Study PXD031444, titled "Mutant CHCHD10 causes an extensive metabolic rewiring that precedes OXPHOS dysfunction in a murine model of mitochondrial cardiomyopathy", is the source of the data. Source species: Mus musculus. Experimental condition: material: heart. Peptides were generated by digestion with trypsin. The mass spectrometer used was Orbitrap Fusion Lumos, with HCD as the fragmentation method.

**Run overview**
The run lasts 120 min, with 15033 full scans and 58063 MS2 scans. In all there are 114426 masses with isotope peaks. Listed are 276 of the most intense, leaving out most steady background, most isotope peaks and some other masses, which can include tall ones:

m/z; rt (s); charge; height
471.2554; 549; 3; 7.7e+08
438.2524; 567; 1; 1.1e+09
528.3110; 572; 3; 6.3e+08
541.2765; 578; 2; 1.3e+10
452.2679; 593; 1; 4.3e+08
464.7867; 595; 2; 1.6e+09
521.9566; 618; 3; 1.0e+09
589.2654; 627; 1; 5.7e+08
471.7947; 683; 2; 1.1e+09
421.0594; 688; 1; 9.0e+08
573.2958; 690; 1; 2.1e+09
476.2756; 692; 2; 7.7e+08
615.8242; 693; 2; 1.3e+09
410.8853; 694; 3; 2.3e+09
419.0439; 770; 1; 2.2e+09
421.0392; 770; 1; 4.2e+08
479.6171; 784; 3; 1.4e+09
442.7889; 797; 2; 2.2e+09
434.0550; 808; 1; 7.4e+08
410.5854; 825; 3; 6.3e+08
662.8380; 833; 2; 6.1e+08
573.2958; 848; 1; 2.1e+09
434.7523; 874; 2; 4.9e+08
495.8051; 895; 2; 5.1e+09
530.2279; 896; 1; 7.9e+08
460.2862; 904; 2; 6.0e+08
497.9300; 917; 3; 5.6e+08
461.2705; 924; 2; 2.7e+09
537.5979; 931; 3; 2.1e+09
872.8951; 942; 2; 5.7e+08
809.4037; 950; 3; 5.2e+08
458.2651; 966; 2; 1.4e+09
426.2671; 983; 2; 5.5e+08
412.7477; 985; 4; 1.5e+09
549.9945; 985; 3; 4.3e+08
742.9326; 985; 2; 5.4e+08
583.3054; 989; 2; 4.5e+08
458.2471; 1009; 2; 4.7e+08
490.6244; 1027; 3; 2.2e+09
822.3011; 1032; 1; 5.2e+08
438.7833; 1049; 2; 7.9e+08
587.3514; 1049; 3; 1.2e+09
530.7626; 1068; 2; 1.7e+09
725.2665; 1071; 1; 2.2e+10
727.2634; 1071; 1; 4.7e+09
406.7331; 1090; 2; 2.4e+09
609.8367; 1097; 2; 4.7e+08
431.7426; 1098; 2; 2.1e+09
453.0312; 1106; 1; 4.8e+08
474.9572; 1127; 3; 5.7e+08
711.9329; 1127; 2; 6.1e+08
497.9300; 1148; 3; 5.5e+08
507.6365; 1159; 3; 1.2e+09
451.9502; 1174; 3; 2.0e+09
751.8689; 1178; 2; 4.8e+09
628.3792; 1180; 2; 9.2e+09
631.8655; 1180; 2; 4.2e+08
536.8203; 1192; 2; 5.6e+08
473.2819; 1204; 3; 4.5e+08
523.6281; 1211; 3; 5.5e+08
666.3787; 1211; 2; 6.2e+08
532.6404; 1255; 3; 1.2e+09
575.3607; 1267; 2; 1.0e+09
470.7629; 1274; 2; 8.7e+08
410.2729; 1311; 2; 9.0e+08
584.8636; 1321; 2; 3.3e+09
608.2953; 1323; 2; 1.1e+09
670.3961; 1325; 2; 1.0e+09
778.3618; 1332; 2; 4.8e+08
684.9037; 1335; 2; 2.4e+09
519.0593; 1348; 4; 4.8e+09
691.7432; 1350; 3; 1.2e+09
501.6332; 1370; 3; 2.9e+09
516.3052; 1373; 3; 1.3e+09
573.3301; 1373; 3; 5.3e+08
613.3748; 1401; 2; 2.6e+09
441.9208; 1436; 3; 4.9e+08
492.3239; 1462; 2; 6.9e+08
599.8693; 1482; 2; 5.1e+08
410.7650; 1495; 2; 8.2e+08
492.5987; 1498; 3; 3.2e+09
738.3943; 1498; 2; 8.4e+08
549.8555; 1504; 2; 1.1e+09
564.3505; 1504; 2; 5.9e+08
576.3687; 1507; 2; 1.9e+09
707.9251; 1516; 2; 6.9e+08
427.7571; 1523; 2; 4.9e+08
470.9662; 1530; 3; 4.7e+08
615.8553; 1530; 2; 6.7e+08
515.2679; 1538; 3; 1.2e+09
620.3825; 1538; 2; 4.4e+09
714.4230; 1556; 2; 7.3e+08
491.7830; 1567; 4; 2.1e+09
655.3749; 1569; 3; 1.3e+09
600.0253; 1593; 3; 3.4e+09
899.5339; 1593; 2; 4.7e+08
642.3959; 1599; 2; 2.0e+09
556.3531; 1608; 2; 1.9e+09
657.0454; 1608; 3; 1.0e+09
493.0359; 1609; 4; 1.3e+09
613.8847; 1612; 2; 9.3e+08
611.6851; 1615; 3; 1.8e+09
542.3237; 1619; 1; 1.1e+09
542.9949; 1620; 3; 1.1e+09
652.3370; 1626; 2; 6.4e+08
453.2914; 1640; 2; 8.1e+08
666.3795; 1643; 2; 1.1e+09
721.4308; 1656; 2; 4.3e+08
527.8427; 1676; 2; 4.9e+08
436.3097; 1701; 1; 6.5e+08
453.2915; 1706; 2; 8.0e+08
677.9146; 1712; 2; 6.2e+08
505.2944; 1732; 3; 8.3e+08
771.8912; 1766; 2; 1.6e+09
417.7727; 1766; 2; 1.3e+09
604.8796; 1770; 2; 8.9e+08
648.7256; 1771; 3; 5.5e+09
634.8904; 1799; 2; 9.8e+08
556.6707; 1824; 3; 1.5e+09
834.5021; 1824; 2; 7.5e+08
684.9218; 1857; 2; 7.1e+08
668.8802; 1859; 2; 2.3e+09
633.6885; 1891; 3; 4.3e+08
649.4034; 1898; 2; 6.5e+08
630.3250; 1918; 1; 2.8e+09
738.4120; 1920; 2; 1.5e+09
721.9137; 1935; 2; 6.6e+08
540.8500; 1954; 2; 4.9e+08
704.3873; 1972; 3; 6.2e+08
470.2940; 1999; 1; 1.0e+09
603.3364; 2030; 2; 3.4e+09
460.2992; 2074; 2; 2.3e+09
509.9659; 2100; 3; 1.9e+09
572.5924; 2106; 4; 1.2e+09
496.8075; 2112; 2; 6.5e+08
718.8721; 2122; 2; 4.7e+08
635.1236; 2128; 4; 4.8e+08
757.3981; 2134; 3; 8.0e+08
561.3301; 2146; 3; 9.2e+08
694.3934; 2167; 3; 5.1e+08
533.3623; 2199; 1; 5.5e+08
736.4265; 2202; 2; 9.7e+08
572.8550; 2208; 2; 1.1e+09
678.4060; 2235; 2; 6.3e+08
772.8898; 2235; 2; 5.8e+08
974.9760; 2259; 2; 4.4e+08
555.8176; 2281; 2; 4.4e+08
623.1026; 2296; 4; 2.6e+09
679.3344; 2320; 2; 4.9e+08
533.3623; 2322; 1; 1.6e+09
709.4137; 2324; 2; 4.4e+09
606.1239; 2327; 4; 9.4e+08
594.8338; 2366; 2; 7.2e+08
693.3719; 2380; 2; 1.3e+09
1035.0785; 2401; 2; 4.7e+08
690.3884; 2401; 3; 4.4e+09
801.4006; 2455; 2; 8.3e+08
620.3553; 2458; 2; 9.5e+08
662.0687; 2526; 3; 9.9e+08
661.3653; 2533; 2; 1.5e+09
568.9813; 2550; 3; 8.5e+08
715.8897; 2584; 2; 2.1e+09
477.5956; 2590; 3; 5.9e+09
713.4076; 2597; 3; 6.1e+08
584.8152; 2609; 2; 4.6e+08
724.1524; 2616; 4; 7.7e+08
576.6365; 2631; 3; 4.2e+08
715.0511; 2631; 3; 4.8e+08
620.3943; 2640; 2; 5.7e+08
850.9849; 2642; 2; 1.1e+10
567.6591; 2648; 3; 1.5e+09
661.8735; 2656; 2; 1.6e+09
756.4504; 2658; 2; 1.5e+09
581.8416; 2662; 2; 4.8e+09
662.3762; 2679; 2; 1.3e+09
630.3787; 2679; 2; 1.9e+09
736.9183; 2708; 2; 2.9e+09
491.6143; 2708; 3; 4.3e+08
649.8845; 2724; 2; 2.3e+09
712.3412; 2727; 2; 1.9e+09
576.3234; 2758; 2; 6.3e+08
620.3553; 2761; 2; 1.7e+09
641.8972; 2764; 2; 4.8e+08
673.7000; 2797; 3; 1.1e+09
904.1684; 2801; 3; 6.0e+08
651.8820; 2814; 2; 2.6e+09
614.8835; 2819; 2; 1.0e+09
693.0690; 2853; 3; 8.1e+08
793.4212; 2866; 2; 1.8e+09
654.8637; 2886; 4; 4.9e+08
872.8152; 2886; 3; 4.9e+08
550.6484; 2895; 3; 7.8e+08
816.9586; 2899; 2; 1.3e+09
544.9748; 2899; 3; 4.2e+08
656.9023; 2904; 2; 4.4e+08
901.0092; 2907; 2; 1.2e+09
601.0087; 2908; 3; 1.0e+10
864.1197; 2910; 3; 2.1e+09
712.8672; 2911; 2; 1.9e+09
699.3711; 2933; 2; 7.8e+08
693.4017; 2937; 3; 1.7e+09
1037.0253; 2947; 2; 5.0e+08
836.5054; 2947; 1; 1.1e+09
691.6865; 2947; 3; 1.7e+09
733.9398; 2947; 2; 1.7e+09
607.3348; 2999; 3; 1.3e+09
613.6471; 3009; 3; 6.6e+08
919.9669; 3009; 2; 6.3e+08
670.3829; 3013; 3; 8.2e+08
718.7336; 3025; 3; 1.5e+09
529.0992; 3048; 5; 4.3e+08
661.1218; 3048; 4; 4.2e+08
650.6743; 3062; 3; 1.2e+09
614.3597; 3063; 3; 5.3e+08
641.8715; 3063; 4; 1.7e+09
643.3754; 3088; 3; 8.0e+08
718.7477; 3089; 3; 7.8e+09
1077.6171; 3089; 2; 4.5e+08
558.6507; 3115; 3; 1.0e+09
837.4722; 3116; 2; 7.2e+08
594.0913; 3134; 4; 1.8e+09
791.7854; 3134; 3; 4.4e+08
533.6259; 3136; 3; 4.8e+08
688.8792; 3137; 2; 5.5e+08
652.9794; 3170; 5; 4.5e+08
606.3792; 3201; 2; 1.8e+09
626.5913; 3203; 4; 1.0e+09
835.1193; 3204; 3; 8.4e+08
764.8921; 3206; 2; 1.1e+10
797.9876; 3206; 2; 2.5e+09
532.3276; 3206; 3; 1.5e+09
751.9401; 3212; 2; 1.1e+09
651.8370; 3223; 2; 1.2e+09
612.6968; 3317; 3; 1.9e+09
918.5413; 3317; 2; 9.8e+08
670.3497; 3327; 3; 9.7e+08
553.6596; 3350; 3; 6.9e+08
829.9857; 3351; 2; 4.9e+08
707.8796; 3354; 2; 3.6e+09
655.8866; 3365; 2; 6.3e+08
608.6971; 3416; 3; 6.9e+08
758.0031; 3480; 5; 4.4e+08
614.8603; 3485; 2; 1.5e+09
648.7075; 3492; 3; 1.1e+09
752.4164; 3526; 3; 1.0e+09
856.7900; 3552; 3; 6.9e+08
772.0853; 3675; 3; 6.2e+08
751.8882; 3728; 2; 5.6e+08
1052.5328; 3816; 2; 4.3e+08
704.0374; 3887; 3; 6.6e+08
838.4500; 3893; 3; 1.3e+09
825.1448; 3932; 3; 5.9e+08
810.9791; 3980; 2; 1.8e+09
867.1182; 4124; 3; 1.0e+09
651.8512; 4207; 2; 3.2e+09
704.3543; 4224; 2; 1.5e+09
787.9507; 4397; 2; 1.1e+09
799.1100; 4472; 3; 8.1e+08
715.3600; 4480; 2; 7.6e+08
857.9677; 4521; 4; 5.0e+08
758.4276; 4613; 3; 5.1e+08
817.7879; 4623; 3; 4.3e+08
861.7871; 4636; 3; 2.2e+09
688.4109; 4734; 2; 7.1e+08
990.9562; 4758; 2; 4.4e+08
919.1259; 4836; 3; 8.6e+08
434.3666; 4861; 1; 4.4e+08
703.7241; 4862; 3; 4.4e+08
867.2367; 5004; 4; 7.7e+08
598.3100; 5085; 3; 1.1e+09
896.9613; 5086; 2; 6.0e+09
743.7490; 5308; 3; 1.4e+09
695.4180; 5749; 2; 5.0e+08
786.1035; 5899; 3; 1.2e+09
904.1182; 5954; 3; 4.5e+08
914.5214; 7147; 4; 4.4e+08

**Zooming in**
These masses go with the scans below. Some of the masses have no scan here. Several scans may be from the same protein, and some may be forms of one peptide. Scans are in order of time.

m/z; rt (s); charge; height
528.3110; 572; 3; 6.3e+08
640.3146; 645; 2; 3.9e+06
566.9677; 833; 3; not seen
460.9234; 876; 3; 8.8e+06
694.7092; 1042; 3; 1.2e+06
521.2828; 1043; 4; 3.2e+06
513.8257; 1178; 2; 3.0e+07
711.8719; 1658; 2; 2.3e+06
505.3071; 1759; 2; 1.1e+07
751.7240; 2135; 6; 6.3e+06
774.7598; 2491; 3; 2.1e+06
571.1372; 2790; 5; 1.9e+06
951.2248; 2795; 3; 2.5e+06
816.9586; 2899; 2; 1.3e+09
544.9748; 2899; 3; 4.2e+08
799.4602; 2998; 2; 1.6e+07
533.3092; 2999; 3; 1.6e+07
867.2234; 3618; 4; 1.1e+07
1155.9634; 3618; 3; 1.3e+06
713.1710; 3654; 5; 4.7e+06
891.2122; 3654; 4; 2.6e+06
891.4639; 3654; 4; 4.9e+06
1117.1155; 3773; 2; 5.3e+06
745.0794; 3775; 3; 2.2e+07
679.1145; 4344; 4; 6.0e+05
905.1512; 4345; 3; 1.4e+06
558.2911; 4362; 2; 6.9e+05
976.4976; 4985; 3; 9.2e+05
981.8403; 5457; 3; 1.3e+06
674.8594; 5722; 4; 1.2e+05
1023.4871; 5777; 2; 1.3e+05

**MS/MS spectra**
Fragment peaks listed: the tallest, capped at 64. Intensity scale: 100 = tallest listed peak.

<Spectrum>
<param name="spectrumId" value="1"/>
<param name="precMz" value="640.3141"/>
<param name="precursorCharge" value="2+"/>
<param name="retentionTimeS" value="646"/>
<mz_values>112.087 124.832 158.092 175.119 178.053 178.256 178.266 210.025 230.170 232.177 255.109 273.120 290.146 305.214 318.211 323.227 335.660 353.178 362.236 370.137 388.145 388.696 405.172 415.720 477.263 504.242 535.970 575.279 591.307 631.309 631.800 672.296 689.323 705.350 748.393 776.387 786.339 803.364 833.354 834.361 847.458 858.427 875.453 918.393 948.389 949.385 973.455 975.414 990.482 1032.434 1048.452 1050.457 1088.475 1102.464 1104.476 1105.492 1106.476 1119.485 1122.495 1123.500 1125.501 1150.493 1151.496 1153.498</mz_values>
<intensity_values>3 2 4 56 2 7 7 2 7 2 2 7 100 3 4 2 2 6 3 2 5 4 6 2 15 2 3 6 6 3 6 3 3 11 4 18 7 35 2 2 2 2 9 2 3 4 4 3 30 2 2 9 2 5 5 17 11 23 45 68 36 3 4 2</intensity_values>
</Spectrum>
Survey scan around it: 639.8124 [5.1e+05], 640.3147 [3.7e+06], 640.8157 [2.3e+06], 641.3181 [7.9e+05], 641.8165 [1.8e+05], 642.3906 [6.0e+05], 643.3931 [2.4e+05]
Top hit: [TMTpro]-GDNNAVDDR
Certainty: very strong
Could also be: nothing close
Source protein: Signal peptidase complex catalytic subunit SEC11A (Sec11a, Q9R0P6)
Marked peaks:
112.087 immonium R-NH3
158.092 y1-NH3+
175.119 y1+
273.120 y2-NH3+
290.146 y2+
305.214 whole tag
362.236 b1+
388.145 y3-NH3+
405.172 y3+
477.263 b2+
504.242 y4+
575.279 y5+
591.307 b3+
631.309 precursor-H2O++
631.800 precursor-NH3++
672.296 y6-NH3+
689.323 y6+
705.350 b4+
748.393 a5+
776.387 b5+
786.339 y7-NH3+
803.364 y7+
847.458 a6+
858.427 b6-NH3+
875.453 b6+
918.393 y8+
973.455 b7-NH3+
990.482 b7+
1088.475 b8-NH3+

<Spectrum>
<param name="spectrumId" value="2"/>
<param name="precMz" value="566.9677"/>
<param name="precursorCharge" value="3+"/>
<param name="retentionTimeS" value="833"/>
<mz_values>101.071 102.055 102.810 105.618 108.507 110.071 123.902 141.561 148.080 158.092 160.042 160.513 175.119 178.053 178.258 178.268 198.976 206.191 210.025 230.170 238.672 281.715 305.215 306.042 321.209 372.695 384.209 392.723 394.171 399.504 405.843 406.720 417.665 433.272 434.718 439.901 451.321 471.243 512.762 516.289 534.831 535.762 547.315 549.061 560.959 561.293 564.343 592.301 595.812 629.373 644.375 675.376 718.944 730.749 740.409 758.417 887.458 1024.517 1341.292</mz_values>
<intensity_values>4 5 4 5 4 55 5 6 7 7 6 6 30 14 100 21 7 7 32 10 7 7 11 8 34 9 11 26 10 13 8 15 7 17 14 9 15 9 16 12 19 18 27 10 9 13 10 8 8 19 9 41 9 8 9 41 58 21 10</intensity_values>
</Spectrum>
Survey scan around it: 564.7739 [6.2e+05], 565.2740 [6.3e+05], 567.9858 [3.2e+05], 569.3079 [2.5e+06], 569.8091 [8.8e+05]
Top hit: [TMTpro]-QNQHEELQNVR
Certainty: very strong
Could also be: nothing close
Source protein: Atlastin-2 (Atl2, Q6PA06)
Marked peaks:
101.071 immonium Q
102.055 immonium E
110.071 immonium H
158.092 y1-NH3+
175.119 y1+
305.215 whole tag
406.720 b4++
433.272 b1+
471.243 b5++
512.762 y8++
516.289 y4+
535.762 b6++
547.315 b2+
560.959 precursor-H2O+++
561.293 precursor-NH3+++
592.301 b7++
629.373 y5+
675.376 b3+
740.409 y6-H2O+
758.417 y6+
887.458 y7+
1024.517 y8+

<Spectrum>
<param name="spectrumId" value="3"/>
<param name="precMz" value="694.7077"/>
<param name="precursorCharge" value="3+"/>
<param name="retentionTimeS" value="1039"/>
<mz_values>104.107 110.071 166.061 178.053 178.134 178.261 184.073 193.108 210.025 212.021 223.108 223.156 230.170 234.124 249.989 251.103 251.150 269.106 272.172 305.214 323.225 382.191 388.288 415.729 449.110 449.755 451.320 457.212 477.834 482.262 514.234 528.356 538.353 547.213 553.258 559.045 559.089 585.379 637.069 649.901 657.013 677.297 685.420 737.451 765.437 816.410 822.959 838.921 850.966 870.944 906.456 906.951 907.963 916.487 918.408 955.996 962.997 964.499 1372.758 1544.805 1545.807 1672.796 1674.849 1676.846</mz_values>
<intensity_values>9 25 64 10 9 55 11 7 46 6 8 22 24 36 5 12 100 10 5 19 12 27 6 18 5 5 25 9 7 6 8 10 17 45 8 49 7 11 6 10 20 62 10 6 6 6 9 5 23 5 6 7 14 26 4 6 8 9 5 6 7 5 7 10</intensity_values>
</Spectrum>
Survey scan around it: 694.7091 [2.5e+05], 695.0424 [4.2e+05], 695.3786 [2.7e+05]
Top hit: IHMGNC[Carbamidomethyl]AENTAK[TMTpro]K[TMTpro]
Certainty: very strong
Could also be: nothing close
Source protein: Acetyl-CoA acetyltransferase, mitochondrial (Acat1, Q8QZT1)
Marked peaks:
110.071 immonium H
223.156 a2+
251.150 b2+
305.214 whole tag
382.191 b3+
451.320 y1+
477.834 y3++
528.356 y4++
553.258 b5+
585.379 y5++
649.901 y6++
657.013 y12+++
685.420 y7++
765.437 y8++
816.410 b12++
850.966 y10++
916.487 y11++

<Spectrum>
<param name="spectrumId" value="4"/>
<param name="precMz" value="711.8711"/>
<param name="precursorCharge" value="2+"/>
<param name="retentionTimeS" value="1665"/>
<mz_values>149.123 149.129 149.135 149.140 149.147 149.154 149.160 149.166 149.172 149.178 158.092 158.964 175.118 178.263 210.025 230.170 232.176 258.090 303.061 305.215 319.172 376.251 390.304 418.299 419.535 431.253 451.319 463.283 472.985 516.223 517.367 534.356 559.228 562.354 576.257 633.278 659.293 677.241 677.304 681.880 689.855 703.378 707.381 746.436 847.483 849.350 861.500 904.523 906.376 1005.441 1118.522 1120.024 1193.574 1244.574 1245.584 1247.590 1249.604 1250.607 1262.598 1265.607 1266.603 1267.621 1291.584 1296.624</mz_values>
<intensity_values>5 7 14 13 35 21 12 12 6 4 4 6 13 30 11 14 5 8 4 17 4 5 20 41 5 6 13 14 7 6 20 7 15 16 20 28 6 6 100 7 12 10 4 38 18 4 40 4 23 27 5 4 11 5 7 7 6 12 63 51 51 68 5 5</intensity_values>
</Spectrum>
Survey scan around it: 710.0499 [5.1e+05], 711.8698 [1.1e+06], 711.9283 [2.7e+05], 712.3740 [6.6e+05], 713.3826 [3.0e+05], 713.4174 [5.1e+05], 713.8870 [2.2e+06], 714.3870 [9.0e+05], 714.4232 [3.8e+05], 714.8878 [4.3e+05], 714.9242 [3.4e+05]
Top hit: [TMTpro]-LVGGDTPC[Carbamidomethyl]SGR
Certainty: very strong
Could also be: nothing close
Source protein: CD5 antigen-like (Cd5l, Q9QWK4)
Marked peaks:
158.092 y1-NH3+
175.118 y1+
305.215 whole tag
319.172 y3+
390.304 a1+
418.299 b1+
517.367 b2+
559.228 y5-NH3+
576.257 y5+
659.293 y6-H2O+
677.304 y6+
746.436 b5+
847.483 b6+
849.350 y8+
906.376 y9+
1005.441 y10+

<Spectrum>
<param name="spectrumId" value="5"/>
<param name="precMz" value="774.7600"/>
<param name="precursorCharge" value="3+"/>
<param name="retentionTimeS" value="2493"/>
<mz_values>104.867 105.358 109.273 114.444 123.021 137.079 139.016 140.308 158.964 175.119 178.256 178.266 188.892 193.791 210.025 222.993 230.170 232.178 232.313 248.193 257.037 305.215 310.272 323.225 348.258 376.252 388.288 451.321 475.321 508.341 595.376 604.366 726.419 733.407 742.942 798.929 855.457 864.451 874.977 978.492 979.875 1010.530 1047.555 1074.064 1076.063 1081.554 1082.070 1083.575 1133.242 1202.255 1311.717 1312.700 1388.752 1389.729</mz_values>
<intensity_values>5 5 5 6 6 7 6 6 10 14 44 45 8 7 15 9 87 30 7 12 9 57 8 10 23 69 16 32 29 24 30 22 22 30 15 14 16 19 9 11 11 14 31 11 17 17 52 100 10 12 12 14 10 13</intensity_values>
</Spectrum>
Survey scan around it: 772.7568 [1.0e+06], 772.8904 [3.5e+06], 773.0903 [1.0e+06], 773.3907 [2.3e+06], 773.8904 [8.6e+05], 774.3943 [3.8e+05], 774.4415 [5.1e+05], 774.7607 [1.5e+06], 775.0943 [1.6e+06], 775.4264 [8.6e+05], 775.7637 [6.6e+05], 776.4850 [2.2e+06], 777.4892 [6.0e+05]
Top hit: [TMTpro]-AVEEMNGK[TMTpro]EMSGK[TMTpro]
Certainty: very strong
Could also be: nothing close
Source protein: a variant or close relative of Polyadenylate-binding protein 1 (Pabpc1, P29341)
Marked peaks:
305.215 whole tag
348.258 a1+
376.252 b1+
451.321 y1+
475.321 b2+
508.341 y2+
595.376 y3+
604.366 b3+
726.419 y4+
733.407 b4+
798.929 b9++
855.457 y5+
864.451 b5+
978.492 b6+

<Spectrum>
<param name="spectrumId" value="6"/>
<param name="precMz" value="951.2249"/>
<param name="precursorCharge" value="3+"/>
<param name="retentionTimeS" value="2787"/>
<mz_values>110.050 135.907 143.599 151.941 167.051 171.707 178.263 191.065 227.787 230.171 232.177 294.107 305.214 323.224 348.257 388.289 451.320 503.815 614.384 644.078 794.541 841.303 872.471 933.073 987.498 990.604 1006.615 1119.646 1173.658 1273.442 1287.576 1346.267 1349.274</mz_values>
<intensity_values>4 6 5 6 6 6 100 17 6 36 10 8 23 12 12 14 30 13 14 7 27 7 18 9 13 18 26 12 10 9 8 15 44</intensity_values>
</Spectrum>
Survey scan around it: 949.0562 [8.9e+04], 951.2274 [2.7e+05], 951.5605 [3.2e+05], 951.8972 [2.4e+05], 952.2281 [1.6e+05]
Top hit: [TMTpro]-GK[TMTpro]PDVVVK[TMTpro]EDEEYK[TMTpro]
Certainty: strong
Could also be: nothing close
Source protein: Acetyl-CoA acetyltransferase, mitochondrial (Acat1, Q8QZT1)
Marked peaks:
305.214 whole tag
451.320 y1+
503.815 b4++
614.384 y2+
794.541 b2+
872.471 y4+
987.498 y5+
990.604 b10++
1006.615 b4+
1119.646 b12++

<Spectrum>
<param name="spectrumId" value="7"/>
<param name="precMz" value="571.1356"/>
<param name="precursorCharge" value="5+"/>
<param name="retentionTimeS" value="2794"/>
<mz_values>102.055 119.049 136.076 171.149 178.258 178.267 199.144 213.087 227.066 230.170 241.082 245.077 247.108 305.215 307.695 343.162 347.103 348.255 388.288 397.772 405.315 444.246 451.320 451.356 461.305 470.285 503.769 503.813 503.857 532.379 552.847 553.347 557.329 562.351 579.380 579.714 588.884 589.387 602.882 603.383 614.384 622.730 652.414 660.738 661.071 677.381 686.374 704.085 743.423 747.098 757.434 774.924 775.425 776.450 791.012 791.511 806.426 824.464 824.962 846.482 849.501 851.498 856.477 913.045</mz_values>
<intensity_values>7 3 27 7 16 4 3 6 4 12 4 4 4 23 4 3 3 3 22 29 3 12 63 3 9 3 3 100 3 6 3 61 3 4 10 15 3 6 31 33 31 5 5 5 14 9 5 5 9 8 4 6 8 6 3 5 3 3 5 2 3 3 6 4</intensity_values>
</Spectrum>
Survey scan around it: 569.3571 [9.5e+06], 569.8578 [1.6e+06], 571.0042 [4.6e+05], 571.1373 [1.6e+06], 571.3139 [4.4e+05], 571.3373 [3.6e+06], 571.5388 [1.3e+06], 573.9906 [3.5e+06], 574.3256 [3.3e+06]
The same neutral mass as scan 6, in a different charge state and at about the same time. Shared peaks include that scan's b4++, y1+ and y2+.
Top hit: [TMTpro]-GK[TMTpro]PDVVVK[TMTpro]EDEEYK[TMTpro]
Certainty: very strong
Could also be: nothing close
Source protein: Acetyl-CoA acetyltransferase, mitochondrial (Acat1, Q8QZT1)
Marked peaks:
102.055 immonium E
136.076 immonium Y
171.149 internal VV-CO
199.144 internal VV
213.087 internal PD
227.066 internal ED-H2O
245.077 internal ED
305.215 whole tag
307.695 y2++
397.772 b2++
451.320 y1+
503.813 b4++
532.379 internal VK[TMTpro]
553.347 b5++
562.351 internal K[TMTpro]E
579.380 b8+++
579.714 b8+++ isotope
602.882 b6++
603.383 b6++ isotope
614.384 y2+
652.414 b7++
660.738 b10+++
677.381 internal K[TMTpro]ED
743.423 y3+
774.924 y7++
775.425 y7++ isotope
776.450 internal VK[TMTpro]ED
806.426 internal K[TMTpro]EDE
824.464 y8++
824.962 y8++ isotope

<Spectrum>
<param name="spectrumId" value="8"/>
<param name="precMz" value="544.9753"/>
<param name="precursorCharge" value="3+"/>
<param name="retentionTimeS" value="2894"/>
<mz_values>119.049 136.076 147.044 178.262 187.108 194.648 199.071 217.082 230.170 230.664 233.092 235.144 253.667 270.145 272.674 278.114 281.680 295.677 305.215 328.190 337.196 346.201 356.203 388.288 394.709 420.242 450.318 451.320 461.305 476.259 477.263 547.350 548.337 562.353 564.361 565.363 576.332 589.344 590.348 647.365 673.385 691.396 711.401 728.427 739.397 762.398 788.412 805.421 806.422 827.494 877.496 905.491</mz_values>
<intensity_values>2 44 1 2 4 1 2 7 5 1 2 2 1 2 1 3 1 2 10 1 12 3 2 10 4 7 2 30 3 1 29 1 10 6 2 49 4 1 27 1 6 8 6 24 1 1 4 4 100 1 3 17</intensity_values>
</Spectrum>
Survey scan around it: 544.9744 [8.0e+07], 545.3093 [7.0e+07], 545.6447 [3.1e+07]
Top hit: [TMTpro]-DGLTDVYNK[TMTpro]
Certainty: very strong
Could also be: nothing close
Source protein: Acetyl-CoA acetyltransferase, mitochondrial (Acat1, Q8QZT1)
Marked peaks:
136.076 immonium Y
199.071 internal TD-H2O
217.082 internal TD
278.114 internal YN
305.215 whole tag
356.203 y3-NH3++
420.242 b1+
451.320 y1+
477.263 b2+
547.350 y2-H2O+
548.337 y2-NH3+
562.353 a3+
565.363 y2+
590.348 b3+
673.385 b4-H2O+
691.396 b4+
711.401 y3-NH3+
728.427 y3+
788.412 b5-H2O+
806.422 b5+
827.494 y4+
877.496 a6+
905.491 b6+

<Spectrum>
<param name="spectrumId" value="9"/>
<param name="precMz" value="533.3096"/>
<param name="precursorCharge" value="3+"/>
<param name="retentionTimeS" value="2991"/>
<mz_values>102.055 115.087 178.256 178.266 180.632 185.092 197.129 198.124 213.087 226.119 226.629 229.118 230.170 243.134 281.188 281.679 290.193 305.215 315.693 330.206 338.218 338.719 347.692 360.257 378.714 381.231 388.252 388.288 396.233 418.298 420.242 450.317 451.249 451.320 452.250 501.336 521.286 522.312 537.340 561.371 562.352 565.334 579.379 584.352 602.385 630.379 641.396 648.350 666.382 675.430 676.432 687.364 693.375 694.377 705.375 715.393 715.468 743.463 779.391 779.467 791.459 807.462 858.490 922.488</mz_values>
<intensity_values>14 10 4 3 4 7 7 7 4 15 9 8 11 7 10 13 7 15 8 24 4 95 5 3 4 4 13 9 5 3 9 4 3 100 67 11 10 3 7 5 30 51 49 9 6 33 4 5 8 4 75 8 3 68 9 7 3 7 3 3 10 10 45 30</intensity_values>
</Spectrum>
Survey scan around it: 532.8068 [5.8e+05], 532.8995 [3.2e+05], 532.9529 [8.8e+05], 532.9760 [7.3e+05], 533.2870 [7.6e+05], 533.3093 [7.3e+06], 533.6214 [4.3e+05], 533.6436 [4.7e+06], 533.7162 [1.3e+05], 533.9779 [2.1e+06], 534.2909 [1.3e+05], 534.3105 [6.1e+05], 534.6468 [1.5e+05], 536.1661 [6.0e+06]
Top hit: [TMTpro]-M[Oxidation]LEIDPQK[TMTpro]
Certainty: very strong
Could also be: nothing close
Source protein: Acetyl-CoA acetyltransferase, mitochondrial (Acat1, Q8QZT1)
Marked peaks:
102.055 immonium E
185.092 internal DP-CO
198.124 internal PQ-CO
213.087 internal DP
226.119 internal PQ
229.118 internal ID
243.134 internal LE
281.679 y2-NH3++
290.193 y2++
305.215 whole tag
330.206 y3-NH3++
338.719 y3++
396.233 y4++
451.320 y1+
452.250 b1+
501.336 b2-CH4SO+
537.340 a2+
561.371 y2-H2O+
562.352 y2-NH3+
565.334 b2+
579.379 y2+
630.379 b3-CH4SO+
666.382 a3+
676.432 y3+
694.377 b3+
743.463 b4-CH4SO+
779.467 a4+
791.459 y4+
807.462 b4+
858.490 b5-CH4SO+
922.488 b5+

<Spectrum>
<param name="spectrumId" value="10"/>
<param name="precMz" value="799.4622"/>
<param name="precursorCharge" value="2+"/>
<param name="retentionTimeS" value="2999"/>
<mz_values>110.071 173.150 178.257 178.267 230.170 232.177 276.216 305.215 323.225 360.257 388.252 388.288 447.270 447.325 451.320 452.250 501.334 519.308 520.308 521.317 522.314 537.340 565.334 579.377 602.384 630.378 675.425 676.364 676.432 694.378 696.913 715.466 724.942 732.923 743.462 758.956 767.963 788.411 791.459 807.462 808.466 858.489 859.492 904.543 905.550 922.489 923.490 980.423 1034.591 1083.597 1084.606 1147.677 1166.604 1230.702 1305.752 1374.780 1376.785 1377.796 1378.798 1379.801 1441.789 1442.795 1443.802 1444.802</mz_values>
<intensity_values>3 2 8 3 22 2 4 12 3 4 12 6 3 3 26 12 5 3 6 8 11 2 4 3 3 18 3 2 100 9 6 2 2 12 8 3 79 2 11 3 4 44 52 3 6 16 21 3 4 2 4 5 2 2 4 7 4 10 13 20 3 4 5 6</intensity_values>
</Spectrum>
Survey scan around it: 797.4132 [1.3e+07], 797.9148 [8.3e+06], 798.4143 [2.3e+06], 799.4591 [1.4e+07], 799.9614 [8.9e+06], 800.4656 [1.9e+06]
The same neutral mass as scan 9, in a different charge state and at about the same time. Recurring here: scan 9's b2+, b3+, b4+, b5+, y1+, y2+, y3+ and y4+.
Top hit: [TMTpro]-M[Oxidation]LEIDPQK[TMTpro]
Certainty: very strong
Could also be: nothing close
Source protein: Acetyl-CoA acetyltransferase, mitochondrial (Acat1, Q8QZT1)
Marked peaks:
305.215 whole tag
451.320 y1+
452.250 b1+
501.334 b2-CH4SO+
537.340 a2+
565.334 b2+
579.377 y2+
630.378 b3-CH4SO+
676.364 b3-H2O+
676.432 y3+
694.378 b3+
743.462 b4-CH4SO+
791.459 y4+
807.462 b4+
858.489 b5-CH4SO+
904.543 y5+
922.489 b5+
1083.597 b7-CH4SO+

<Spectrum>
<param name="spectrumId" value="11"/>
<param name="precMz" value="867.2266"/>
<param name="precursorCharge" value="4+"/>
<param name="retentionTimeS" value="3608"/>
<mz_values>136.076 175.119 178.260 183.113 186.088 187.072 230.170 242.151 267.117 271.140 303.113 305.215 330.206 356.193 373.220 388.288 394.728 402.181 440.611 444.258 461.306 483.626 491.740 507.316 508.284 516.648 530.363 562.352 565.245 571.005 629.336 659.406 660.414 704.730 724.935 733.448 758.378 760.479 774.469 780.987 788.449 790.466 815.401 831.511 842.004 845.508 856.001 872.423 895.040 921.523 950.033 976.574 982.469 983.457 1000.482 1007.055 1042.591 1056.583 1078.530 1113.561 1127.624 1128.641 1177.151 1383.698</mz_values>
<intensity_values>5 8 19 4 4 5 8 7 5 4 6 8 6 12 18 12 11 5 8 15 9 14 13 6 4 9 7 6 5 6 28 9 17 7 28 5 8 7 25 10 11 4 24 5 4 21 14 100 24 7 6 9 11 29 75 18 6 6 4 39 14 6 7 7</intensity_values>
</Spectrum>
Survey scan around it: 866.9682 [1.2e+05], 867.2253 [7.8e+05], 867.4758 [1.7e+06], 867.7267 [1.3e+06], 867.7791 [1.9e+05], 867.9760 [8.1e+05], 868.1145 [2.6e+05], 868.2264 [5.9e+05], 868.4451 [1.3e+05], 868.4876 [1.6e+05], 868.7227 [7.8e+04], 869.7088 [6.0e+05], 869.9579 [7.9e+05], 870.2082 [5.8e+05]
Top hit: AGIPK[TMTpro]EEVK[TMTpro]EVYMGNVIQGGEGQAPTR
Certainty: very strong
Could also be: nothing close
Source protein: Acetyl-CoA acetyltransferase, mitochondrial (Acat1, Q8QZT1)
Marked peaks:
136.076 immonium Y
175.119 y1+
186.088 internal QG
187.072 internal GE
242.151 b3+
271.140 internal GNV
303.113 internal MGN
305.215 whole tag
356.193 y3-NH3+
373.220 y3+
402.181 internal MGNV
444.258 y4+
491.740 y10-H2O++
530.363 internal PK[TMTpro]
562.352 internal K[TMTpro]E
629.336 y6+
659.406 internal PK[TMTpro]E
758.378 y7+
780.987 b9++
788.449 internal PK[TMTpro]EE
790.466 internal K[TMTpro]EEV
815.401 y8+
845.508 b10++
872.423 y9+
895.040 b11++
976.574 b12++
982.469 y10-H2O+
983.457 y10-NH3+
1000.482 y10+
1113.561 y11+
1127.624 b15++
1177.151 b16++
1383.698 y14+

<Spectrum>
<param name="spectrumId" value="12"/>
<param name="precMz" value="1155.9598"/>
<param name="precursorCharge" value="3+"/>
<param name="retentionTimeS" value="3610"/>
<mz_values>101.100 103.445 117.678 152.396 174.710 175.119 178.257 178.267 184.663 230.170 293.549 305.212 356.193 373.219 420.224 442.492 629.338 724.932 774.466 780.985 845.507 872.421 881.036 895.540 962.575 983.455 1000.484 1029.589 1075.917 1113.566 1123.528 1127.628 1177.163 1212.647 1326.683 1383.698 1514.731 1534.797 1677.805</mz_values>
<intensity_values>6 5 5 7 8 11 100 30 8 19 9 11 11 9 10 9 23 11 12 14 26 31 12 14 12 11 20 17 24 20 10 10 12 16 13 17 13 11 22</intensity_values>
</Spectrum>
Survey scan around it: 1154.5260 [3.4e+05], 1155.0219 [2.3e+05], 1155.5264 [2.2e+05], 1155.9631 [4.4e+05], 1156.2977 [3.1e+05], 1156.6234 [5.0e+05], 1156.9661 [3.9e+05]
The same neutral mass as scan 11, in a different charge state and at about the same time. Shared peaks include that scan's b16++, y1+, y3+, y6+, y9+, y10+, y11+ and y14+.
Top hit: AGIPK[TMTpro]EEVK[TMTpro]EVYMGNVIQGGEGQAPTR
Certainty: very strong
Could also be: nothing close
Source protein: Acetyl-CoA acetyltransferase, mitochondrial (Acat1, Q8QZT1)
Marked peaks:
175.119 y1+
305.212 whole tag
356.193 y3-NH3+
373.219 y3+
629.338 y6+
780.985 b9++
845.507 b10++
872.421 y9+
983.455 y10-NH3+
1000.484 y10+
1029.589 b7+
1113.566 y11+
1127.628 b15++
1177.163 b16++
1212.647 y12+
1326.683 y13+
1383.698 y14+
1514.731 y15+
1677.805 y16+

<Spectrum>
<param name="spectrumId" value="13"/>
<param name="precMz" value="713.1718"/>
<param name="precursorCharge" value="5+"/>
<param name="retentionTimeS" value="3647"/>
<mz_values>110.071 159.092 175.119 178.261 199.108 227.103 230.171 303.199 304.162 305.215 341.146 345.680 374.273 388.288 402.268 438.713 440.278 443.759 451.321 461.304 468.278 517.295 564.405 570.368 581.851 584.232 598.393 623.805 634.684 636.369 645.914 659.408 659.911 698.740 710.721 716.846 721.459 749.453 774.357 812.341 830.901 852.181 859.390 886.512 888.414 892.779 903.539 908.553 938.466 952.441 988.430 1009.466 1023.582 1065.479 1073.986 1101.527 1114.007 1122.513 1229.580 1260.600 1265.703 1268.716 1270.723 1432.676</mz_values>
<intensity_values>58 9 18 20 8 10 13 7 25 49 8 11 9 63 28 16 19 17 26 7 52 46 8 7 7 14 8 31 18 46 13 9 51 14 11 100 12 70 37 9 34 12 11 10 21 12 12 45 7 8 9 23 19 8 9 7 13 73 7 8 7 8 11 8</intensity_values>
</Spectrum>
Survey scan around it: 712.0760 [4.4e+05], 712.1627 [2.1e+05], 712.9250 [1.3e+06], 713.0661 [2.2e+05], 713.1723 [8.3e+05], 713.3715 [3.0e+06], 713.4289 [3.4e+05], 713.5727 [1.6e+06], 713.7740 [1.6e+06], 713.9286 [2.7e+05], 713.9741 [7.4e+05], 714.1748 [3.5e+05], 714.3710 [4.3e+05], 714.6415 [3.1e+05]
Top hit: [TMTpro]-YPALHK[TMTpro]PENQDIDWGALEGETREER
Certainty: very strong
Could also be: nothing close
Source protein: Plastin-2 (Lcp1, Q61233)
Marked peaks:
110.071 immonium H
159.092 immonium W
175.119 y1+
199.108 internal PE-CO
227.103 internal PE
304.162 y2+
305.215 whole tag
341.146 internal PEN
345.680 y5++
438.713 y7++
440.278 b6+++
443.759 b5++
468.278 b1+
570.368 internal HK[TMTpro]
584.232 internal PENQD
623.805 y11++
634.684 b11+++
636.369 b3+
659.408 internal K[TMTpro]PE
659.911 b6++
710.721 b13+++
716.846 y12++
721.459 a4+
749.453 b4+
774.357 y13++
830.901 y14++
859.390 y7-NH3+
886.512 b5+
888.414 y15++
892.779 y20+++
938.466 y21+++
952.441 y16++
988.430 y8-NH3+
1009.466 y17++
1065.479 y18-NH3++
1073.986 y18++
1101.527 y9-NH3+
1114.007 y19-NH3++
1122.513 y19++
1229.580 y11-NH3+
1432.676 y12+

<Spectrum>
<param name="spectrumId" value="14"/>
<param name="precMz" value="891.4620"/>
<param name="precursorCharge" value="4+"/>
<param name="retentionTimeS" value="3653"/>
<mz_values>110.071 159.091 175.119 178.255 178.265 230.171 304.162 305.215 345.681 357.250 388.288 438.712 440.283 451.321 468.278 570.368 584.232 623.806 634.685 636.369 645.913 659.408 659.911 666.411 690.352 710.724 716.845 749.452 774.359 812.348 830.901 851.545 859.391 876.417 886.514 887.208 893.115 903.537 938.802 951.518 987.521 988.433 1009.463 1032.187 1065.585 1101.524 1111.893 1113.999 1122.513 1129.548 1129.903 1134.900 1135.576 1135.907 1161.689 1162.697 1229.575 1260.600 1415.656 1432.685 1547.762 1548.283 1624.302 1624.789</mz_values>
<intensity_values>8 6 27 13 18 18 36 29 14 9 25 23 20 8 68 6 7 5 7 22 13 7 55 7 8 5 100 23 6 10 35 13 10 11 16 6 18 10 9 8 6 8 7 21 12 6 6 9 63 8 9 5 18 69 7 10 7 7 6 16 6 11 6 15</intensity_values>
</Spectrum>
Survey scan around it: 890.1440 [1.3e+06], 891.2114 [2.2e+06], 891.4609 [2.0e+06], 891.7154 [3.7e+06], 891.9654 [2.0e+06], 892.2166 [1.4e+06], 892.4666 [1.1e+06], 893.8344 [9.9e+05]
Top hit: [TMTpro]-YPALHK[TMTpro]PENQDIDWGALEGETREER picked at isotope +1
Certainty: very strong
Could also be: nothing close
Source protein: Plastin-2 (Lcp1, Q61233)
Marked peaks:
110.071 immonium H
159.091 immonium W
175.119 y1+
304.162 y2+
305.215 whole tag
345.681 y5++
438.712 y7++
468.278 b1+
570.368 internal HK[TMTpro]
584.232 internal PENQD
623.806 y11++
634.685 b11+++
636.369 b3+
659.408 internal K[TMTpro]PE
659.911 b6++
690.352 y5+
710.724 b13+++
716.845 y12++
749.452 b4+
774.359 y13++
830.901 y14++
851.545 internal PALHK[TMTpro]
859.391 y7-NH3+
876.417 y7+
886.514 b5+
951.518 b11++
988.433 y8-NH3+
1009.463 y17++
1032.187 y24+++
1065.585 b13++
1101.524 y9-NH3+
1113.999 y19-NH3++
1122.513 y19++
1129.903 b24+++
1229.575 y11-NH3+
1415.656 y12-NH3+
1432.685 y12+

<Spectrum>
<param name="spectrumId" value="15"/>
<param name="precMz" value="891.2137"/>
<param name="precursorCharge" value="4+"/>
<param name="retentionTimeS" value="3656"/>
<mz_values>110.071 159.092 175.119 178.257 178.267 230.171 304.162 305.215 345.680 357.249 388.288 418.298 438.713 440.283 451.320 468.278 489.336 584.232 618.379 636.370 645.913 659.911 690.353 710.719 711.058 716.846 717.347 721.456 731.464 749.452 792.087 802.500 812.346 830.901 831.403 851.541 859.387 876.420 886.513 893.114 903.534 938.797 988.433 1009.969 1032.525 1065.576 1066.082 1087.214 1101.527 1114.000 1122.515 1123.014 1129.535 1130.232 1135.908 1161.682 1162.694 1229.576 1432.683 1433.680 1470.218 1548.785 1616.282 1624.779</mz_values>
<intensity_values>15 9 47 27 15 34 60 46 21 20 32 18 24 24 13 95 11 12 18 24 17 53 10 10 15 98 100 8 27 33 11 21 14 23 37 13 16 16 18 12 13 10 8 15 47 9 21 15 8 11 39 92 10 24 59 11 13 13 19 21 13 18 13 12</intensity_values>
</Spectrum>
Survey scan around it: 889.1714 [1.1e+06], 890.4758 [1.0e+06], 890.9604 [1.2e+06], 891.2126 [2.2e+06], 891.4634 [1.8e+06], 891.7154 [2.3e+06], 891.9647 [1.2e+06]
The same neutral mass as scan 13, at another charge and at about the same time. Shared peaks include scan 13's y1+, y2+, y5++, y7++, y12+, y12++, y14++ and y19++.
Top hit: [TMTpro]-YPALHK[TMTpro]PENQDIDWGALEGETREER
Certainty: strong
Could also be: nothing close
Source protein: Plastin-2 (Lcp1, Q61233)
Marked peaks:
110.071 immonium H
159.092 immonium W
175.119 y1+
304.162 y2+
305.215 whole tag
345.680 y5++
438.713 y7++
468.278 b1+
584.232 internal PENQD
636.370 b3+
659.911 b6++
690.353 y5+
710.719 b13+++
711.058 b13+++ isotope
716.846 y12++
717.347 y12++ isotope
721.456 a4+
749.452 b4+
830.901 y14++
831.403 y14++ isotope
851.541 internal PALHK[TMTpro]
859.387 y7-NH3+
876.420 y7+
886.513 b5+
988.433 y8-NH3+
1065.576 b13++
1066.082 b13++ isotope
1101.527 y9-NH3+
1114.000 y19-NH3++
1122.515 y19++
1123.014 y19++ isotope
1229.576 y11-NH3+
1432.683 y12+
1433.680 y12+ isotope

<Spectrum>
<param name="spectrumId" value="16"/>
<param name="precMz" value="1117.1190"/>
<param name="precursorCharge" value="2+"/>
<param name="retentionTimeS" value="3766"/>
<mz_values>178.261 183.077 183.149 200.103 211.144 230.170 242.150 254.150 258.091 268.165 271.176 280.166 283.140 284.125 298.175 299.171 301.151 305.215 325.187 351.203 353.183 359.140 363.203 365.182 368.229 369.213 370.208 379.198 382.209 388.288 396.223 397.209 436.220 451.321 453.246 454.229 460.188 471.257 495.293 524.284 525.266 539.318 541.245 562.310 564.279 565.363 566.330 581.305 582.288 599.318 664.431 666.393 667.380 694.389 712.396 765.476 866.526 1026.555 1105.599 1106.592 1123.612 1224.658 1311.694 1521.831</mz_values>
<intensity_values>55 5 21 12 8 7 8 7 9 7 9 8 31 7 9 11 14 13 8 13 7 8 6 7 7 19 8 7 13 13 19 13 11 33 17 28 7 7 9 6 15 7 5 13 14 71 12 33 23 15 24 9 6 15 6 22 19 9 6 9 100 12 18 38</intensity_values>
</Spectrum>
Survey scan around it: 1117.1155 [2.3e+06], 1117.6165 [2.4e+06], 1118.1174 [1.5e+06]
Top hit: QATLGAGLPISTPC[Carbamidomethyl]TTVNK[TMTpro]
Certainty: very strong
Could also be: nothing close
Source protein: Acetyl-CoA acetyltransferase, mitochondrial (Acat1, Q8QZT1)
Marked peaks:
183.077 b2-NH3+
183.149 internal LP-CO
200.103 b2+
211.144 internal LP
242.150 internal LGA
258.091 internal PC[Carbamidomethyl]
268.165 internal GLP
280.166 internal PIS-H2O
283.140 b3-H2O+
284.125 b3-NH3+
298.175 internal PIS
299.171 internal LGAG
301.151 b3+
305.215 whole tag
359.140 internal TPC[Carbamidomethyl]
396.223 b4-H2O+
397.209 b4-NH3+
451.321 y1+
453.246 b5-H2O+
454.229 b5-NH3+
460.188 internal TPC[Carbamidomethyl]T
471.257 b5+
524.284 b6-H2O+
525.266 b6-NH3+
565.363 y2+
581.305 b7-H2O+
582.288 b7-NH3+
599.318 b7+
664.431 y3+
694.389 b8-H2O+
712.396 b8+
765.476 y4+
866.526 y5+
1026.555 y6+
1105.599 y7-H2O+
1106.592 y7-NH3+
1123.612 y7+
1224.658 y8+
1311.694 y9+
1521.831 y11+

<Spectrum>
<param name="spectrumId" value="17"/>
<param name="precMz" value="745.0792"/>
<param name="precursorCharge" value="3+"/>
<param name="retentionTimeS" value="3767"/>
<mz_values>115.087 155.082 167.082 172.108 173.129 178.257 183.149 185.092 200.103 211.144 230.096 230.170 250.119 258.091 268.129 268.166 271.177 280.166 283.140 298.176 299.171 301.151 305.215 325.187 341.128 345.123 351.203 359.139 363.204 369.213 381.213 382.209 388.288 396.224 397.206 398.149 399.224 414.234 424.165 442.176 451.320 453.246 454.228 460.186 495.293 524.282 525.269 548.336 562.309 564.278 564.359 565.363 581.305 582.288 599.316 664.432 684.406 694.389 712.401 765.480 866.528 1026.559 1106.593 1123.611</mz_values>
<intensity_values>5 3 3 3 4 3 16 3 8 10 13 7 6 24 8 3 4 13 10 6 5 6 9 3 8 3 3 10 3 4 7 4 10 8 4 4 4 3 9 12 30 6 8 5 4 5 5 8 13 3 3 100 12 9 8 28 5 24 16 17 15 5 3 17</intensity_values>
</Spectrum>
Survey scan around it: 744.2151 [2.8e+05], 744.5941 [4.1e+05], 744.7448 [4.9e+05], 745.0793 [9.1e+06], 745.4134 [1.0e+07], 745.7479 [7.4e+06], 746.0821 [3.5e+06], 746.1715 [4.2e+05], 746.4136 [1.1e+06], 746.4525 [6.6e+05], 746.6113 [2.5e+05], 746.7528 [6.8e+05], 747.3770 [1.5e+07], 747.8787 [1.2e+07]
The same neutral mass as scan 16, in a different charge state and at about the same time. The peaks in common include that scan's b8+, y1+, y2+, y3+, y4+, y5+, y6+ and y7+.
Top hit: QATLGAGLPISTPC[Carbamidomethyl]TTVNK[TMTpro]
Certainty: very strong
Could also be: nothing close
Source protein: Acetyl-CoA acetyltransferase, mitochondrial (Acat1, Q8QZT1)
Marked peaks:
172.108 a2+
183.149 internal LP-CO
200.103 b2+
211.144 internal LP
230.096 internal PC[Carbamidomethyl]-CO
258.091 internal PC[Carbamidomethyl]
268.166 internal GLP
280.166 internal PIS-H2O
283.140 b3-H2O+
298.176 internal PIS
299.171 internal LGAG
301.151 b3+
305.215 whole tag
341.128 internal TPC[Carbamidomethyl]-H2O
359.139 internal TPC[Carbamidomethyl]
396.224 b4-H2O+
397.206 b4-NH3+
399.224 internal PIST
414.234 b4+
451.320 y1+
453.246 b5-H2O+
454.228 b5-NH3+
460.186 internal TPC[Carbamidomethyl]T
524.282 b6-H2O+
525.269 b6-NH3+
548.336 y2-NH3+
562.309 y7++
565.363 y2+
581.305 b7-H2O+
582.288 b7-NH3+
599.316 b7+
664.432 y3+
684.406 a8+
694.389 b8-H2O+
712.401 b8+
765.480 y4+
866.528 y5+
1026.559 y6+
1106.593 y7-NH3+
1123.611 y7+

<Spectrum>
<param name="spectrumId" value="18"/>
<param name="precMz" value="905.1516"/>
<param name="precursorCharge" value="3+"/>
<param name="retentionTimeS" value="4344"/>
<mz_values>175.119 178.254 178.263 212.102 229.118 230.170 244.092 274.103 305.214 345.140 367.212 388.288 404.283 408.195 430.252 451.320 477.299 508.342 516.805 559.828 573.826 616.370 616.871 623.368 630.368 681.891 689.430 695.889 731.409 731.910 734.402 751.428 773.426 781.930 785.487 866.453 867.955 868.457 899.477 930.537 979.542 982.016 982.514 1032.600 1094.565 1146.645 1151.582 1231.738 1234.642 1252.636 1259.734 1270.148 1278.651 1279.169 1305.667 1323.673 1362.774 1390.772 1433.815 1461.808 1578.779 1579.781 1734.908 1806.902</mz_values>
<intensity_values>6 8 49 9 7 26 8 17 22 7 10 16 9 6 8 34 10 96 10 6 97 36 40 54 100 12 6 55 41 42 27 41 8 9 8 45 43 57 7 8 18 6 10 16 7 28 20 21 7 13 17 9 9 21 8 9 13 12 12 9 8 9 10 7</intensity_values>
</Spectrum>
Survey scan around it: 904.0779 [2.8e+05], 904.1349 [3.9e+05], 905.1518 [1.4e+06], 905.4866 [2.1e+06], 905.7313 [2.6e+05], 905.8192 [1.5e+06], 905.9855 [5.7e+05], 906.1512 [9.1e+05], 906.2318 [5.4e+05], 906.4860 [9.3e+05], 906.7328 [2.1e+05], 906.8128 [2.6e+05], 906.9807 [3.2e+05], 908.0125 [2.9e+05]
Top hit: [TMTpro]-VREITENLMATGDLDQDGK[TMTpro]
Certainty: very strong
Could also be: nothing close
Source protein: Plastin-2 (Lcp1, Q61233)
Marked peaks:
229.118 internal DL
244.092 internal EN
274.103 internal TGD
305.214 whole tag
345.140 internal TEN
367.212 y4-H2O++
404.283 b1+
451.320 y1+
508.342 y2+
516.805 b6++
573.826 b7++
623.368 y3+
630.368 b8++
689.430 b3+
695.889 b9++
731.409 b10++
731.910 b10++ isotope
734.402 y4-NH3+
751.428 y4+
781.930 b11++
785.487 b4-NH3+
866.453 y5+
867.955 b13++
868.457 b13++ isotope
899.477 precursor-NH3+++
979.542 y6+
982.016 b15++
982.514 b15++ isotope
1032.600 b6+
1094.565 y7+
1146.645 b7+
1151.582 y8+
1231.738 a8+
1252.636 y9+
1259.734 b8+
1305.667 y10-H2O+
1323.673 y10+
1362.774 a9+
1390.772 b9+
1433.815 a10+
1461.808 b10+
1734.908 b13+

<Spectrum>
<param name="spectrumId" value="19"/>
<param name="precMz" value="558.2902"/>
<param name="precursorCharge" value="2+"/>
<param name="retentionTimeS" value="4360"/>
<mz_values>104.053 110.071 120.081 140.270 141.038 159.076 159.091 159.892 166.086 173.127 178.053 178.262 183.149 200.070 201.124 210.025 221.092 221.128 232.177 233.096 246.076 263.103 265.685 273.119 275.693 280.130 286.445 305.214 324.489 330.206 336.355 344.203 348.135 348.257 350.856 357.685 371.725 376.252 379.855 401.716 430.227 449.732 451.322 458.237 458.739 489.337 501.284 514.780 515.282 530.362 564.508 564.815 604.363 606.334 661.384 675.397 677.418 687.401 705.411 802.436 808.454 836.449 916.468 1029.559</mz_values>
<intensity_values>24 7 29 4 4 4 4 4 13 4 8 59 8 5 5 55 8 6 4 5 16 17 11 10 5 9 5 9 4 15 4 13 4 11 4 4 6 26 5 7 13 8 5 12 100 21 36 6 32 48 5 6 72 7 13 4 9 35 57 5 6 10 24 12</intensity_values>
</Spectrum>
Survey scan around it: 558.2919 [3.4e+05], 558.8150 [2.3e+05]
Top hit: [TMTpro]-ALDTMNF
Certainty: very strong
Could also be: nothing close
Source protein: Polyadenylate-binding protein 1 (Pabpc1, P29341) (or a close relative)
Marked peaks:
104.053 immonium M
120.081 immonium F
166.086 y1+
263.103 y2-NH3+
280.130 y2+
305.214 whole tag
348.257 a1+
376.252 b1+
489.337 b2+
604.363 b3+
677.418 a4+
687.401 b4-H2O+
705.411 b4+
808.454 a5+
836.449 b5+

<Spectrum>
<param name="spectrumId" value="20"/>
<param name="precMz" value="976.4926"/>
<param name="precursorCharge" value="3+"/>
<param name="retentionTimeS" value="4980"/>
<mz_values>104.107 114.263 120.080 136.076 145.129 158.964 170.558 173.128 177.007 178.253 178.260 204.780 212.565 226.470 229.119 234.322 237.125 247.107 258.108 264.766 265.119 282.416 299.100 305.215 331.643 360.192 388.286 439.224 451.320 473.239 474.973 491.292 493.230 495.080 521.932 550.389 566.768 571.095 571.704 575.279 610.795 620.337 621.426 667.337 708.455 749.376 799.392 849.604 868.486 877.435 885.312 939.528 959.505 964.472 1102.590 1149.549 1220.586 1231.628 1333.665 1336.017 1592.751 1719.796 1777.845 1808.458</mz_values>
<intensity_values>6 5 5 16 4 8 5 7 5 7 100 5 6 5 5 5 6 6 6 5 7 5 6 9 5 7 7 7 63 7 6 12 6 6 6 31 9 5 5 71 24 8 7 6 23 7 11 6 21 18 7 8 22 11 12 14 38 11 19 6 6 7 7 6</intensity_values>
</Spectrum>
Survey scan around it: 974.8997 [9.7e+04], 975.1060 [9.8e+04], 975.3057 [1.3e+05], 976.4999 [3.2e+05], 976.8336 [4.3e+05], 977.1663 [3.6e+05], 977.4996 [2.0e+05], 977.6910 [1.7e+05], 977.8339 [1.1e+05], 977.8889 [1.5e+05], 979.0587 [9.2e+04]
Top hit: [TMTpro]-WEEQSQGAIYTVEYAC[Carbamidomethyl]SAVK[TMTpro]
Certainty: strong
Could also be: nothing close
Source protein: BLOC-1-related complex subunit 8 (Borcs8, Q9D6Y4)
Marked peaks:
136.076 immonium Y
305.215 whole tag
451.320 y1+
491.292 b1+
493.230 internal YTVE
550.389 y2+
620.337 b2+
621.426 y3+
708.455 y4+
749.376 b3+
868.486 y5+
877.435 b4+
939.528 y6+
964.472 b5+
1102.590 y7+
1149.549 b7+
1220.586 b8+
1231.628 y8+
1333.665 b9+

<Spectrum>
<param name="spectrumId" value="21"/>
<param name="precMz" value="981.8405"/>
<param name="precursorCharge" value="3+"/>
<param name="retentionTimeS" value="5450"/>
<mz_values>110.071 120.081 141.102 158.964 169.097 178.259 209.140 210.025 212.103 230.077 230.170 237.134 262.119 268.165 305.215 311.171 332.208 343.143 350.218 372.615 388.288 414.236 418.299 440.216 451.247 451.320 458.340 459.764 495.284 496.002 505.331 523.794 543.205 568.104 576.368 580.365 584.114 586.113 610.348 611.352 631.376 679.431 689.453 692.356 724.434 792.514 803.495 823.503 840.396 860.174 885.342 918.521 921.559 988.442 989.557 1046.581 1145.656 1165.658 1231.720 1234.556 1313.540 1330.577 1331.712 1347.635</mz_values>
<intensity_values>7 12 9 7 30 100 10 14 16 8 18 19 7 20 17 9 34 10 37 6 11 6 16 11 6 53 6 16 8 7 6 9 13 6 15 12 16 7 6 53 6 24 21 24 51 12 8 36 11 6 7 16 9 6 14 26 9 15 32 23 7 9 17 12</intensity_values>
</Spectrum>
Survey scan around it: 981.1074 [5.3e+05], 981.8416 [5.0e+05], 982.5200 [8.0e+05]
Top hit: HVIPMNPNTDDLFNAVGDGIVLC[Carbamidomethyl]K[TMTpro]
Certainty: strong
Could also be: nothing close
Source protein: Plastin-2 (Lcp1, Q61233)
Marked peaks:
110.071 immonium H
120.081 immonium F
209.140 a2+
230.077 internal GDG
237.134 b2+
305.215 whole tag
332.208 b3-H2O+
343.143 internal PMN
350.218 b3+
451.320 y1+
543.205 internal PNTDD
611.352 y2+
692.356 b6+
724.434 y3+
823.503 y4+
840.396 b15++
1165.658 y8+
1234.556 b11+
1347.635 b12+

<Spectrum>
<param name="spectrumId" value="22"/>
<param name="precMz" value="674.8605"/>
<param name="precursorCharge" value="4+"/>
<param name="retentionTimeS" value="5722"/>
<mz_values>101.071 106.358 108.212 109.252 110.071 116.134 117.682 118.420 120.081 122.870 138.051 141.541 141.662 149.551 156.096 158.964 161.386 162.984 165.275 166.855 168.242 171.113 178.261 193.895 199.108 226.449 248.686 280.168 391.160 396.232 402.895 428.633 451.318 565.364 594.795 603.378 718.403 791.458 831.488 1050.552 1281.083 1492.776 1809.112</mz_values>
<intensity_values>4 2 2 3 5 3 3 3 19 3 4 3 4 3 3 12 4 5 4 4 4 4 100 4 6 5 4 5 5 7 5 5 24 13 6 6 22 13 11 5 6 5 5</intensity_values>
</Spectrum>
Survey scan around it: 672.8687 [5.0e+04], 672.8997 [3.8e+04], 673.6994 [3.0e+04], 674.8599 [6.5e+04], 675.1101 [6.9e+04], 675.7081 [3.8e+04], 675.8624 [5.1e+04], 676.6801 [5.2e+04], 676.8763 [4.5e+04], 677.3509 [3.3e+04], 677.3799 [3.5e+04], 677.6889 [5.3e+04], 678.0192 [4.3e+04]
Top hit: [TMTpro]-NIADLMTQAGVEELDPENK[TMTpro] picked at isotope +1
Certainty: strong
Could also be: nothing close
Source protein: Heat shock factor-binding protein 1 (Hsbp1, Q9CQZ1)
Marked peaks:
101.071 immonium Q
396.232 y4++
451.318 y1+
565.364 y2+
603.378 b3+
718.403 b4+
791.458 y4+
831.488 b5+

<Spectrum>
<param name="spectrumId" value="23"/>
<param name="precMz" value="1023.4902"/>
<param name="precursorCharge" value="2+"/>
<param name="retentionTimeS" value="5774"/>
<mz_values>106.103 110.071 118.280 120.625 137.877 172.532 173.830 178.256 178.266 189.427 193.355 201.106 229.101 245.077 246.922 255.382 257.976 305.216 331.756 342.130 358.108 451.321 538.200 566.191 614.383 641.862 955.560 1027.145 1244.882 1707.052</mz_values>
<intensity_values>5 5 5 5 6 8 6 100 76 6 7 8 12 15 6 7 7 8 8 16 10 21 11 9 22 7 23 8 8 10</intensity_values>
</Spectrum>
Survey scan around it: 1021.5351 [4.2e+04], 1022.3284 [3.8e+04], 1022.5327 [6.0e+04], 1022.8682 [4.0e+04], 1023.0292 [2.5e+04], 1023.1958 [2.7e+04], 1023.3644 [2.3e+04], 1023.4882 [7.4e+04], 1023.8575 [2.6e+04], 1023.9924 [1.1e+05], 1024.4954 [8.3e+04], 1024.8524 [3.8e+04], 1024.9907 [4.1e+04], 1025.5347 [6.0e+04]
Top hit: unidentified

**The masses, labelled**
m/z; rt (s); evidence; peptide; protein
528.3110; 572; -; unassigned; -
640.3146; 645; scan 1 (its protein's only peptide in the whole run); [TMTpro]-GDNNAVDDR; Sec11a (rests on one peptide)
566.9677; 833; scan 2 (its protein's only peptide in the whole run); [TMTpro]-QNQHEELQNVR; Atl2 (rests on one peptide)
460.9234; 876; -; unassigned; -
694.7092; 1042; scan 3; IHMGNC[Carbamidomethyl]AENTAK[TMTpro]K[TMTpro]; Acat1
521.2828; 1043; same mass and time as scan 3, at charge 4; IHMGNC[Carbamidomethyl]AENTAK[TMTpro]K[TMTpro]; Acat1
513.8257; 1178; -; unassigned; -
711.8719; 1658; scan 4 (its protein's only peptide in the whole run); [TMTpro]-LVGGDTPC[Carbamidomethyl]SGR; Cd5l (rests on one peptide)
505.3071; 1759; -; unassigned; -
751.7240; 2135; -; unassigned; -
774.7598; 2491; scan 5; [TMTpro]-AVEEMNGK[TMTpro]EMSGK[TMTpro]; a variant or close relative of Pabpc1
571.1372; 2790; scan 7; [TMTpro]-GK[TMTpro]PDVVVK[TMTpro]EDEEYK[TMTpro]; Acat1
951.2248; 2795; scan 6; [TMTpro]-GK[TMTpro]PDVVVK[TMTpro]EDEEYK[TMTpro]; Acat1
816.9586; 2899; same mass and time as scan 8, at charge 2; [TMTpro]-DGLTDVYNK[TMTpro]; Acat1
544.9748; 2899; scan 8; [TMTpro]-DGLTDVYNK[TMTpro]; Acat1
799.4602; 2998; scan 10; [TMTpro]-M[Oxidation]LEIDPQK[TMTpro]; Acat1
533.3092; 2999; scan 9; [TMTpro]-M[Oxidation]LEIDPQK[TMTpro]; Acat1
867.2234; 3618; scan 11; AGIPK[TMTpro]EEVK[TMTpro]EVYMGNVIQGGEGQAPTR; Acat1
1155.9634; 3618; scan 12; AGIPK[TMTpro]EEVK[TMTpro]EVYMGNVIQGGEGQAPTR; Acat1
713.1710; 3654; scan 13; [TMTpro]-YPALHK[TMTpro]PENQDIDWGALEGETREER; Lcp1
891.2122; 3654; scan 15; [TMTpro]-YPALHK[TMTpro]PENQDIDWGALEGETREER; Lcp1
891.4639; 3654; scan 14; [TMTpro]-YPALHK[TMTpro]PENQDIDWGALEGETREER picked at isotope +1; Lcp1
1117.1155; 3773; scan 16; QATLGAGLPISTPC[Carbamidomethyl]TTVNK[TMTpro]; Acat1
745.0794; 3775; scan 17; QATLGAGLPISTPC[Carbamidomethyl]TTVNK[TMTpro]; Acat1
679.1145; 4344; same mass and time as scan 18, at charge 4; [TMTpro]-VREITENLMATGDLDQDGK[TMTpro]; Lcp1
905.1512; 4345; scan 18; [TMTpro]-VREITENLMATGDLDQDGK[TMTpro]; Lcp1
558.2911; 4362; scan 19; [TMTpro]-ALDTMNF; Pabpc1 (or a close relative)
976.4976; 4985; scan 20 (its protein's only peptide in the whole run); [TMTpro]-WEEQSQGAIYTVEYAC[Carbamidomethyl]SAVK[TMTpro]; Borcs8 (rests on one peptide)
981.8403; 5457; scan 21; HVIPMNPNTDDLFNAVGDGIVLC[Carbamidomethyl]K[TMTpro]; Lcp1
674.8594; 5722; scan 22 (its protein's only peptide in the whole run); [TMTpro]-NIADLMTQAGVEELDPENK[TMTpro] picked at isotope +1; Hsbp1 (rests on one peptide)
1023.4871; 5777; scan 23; unassigned; -

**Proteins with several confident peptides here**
- Scans 3, 6, 7, 8, 9, 10, 11, 12, 16 and 17: 6 peptides of Acetyl-CoA acetyltransferase, mitochondrial (Acat1, Q8QZT1). These scans cover residues 76-121, 179-200, 241-254 and 363-370 of its 424 residues.
- Scans 5 and 19: 2 peptides of Polyadenylate-binding protein 1 (Pabpc1, P29341) or of its close relatives.
- Scans 13, 14, 15, 18 and 21: 3 peptides of Plastin-2 (Lcp1, Q61233). These scans cover residues 50-68, 142-165 and 374-398 of its 627 residues.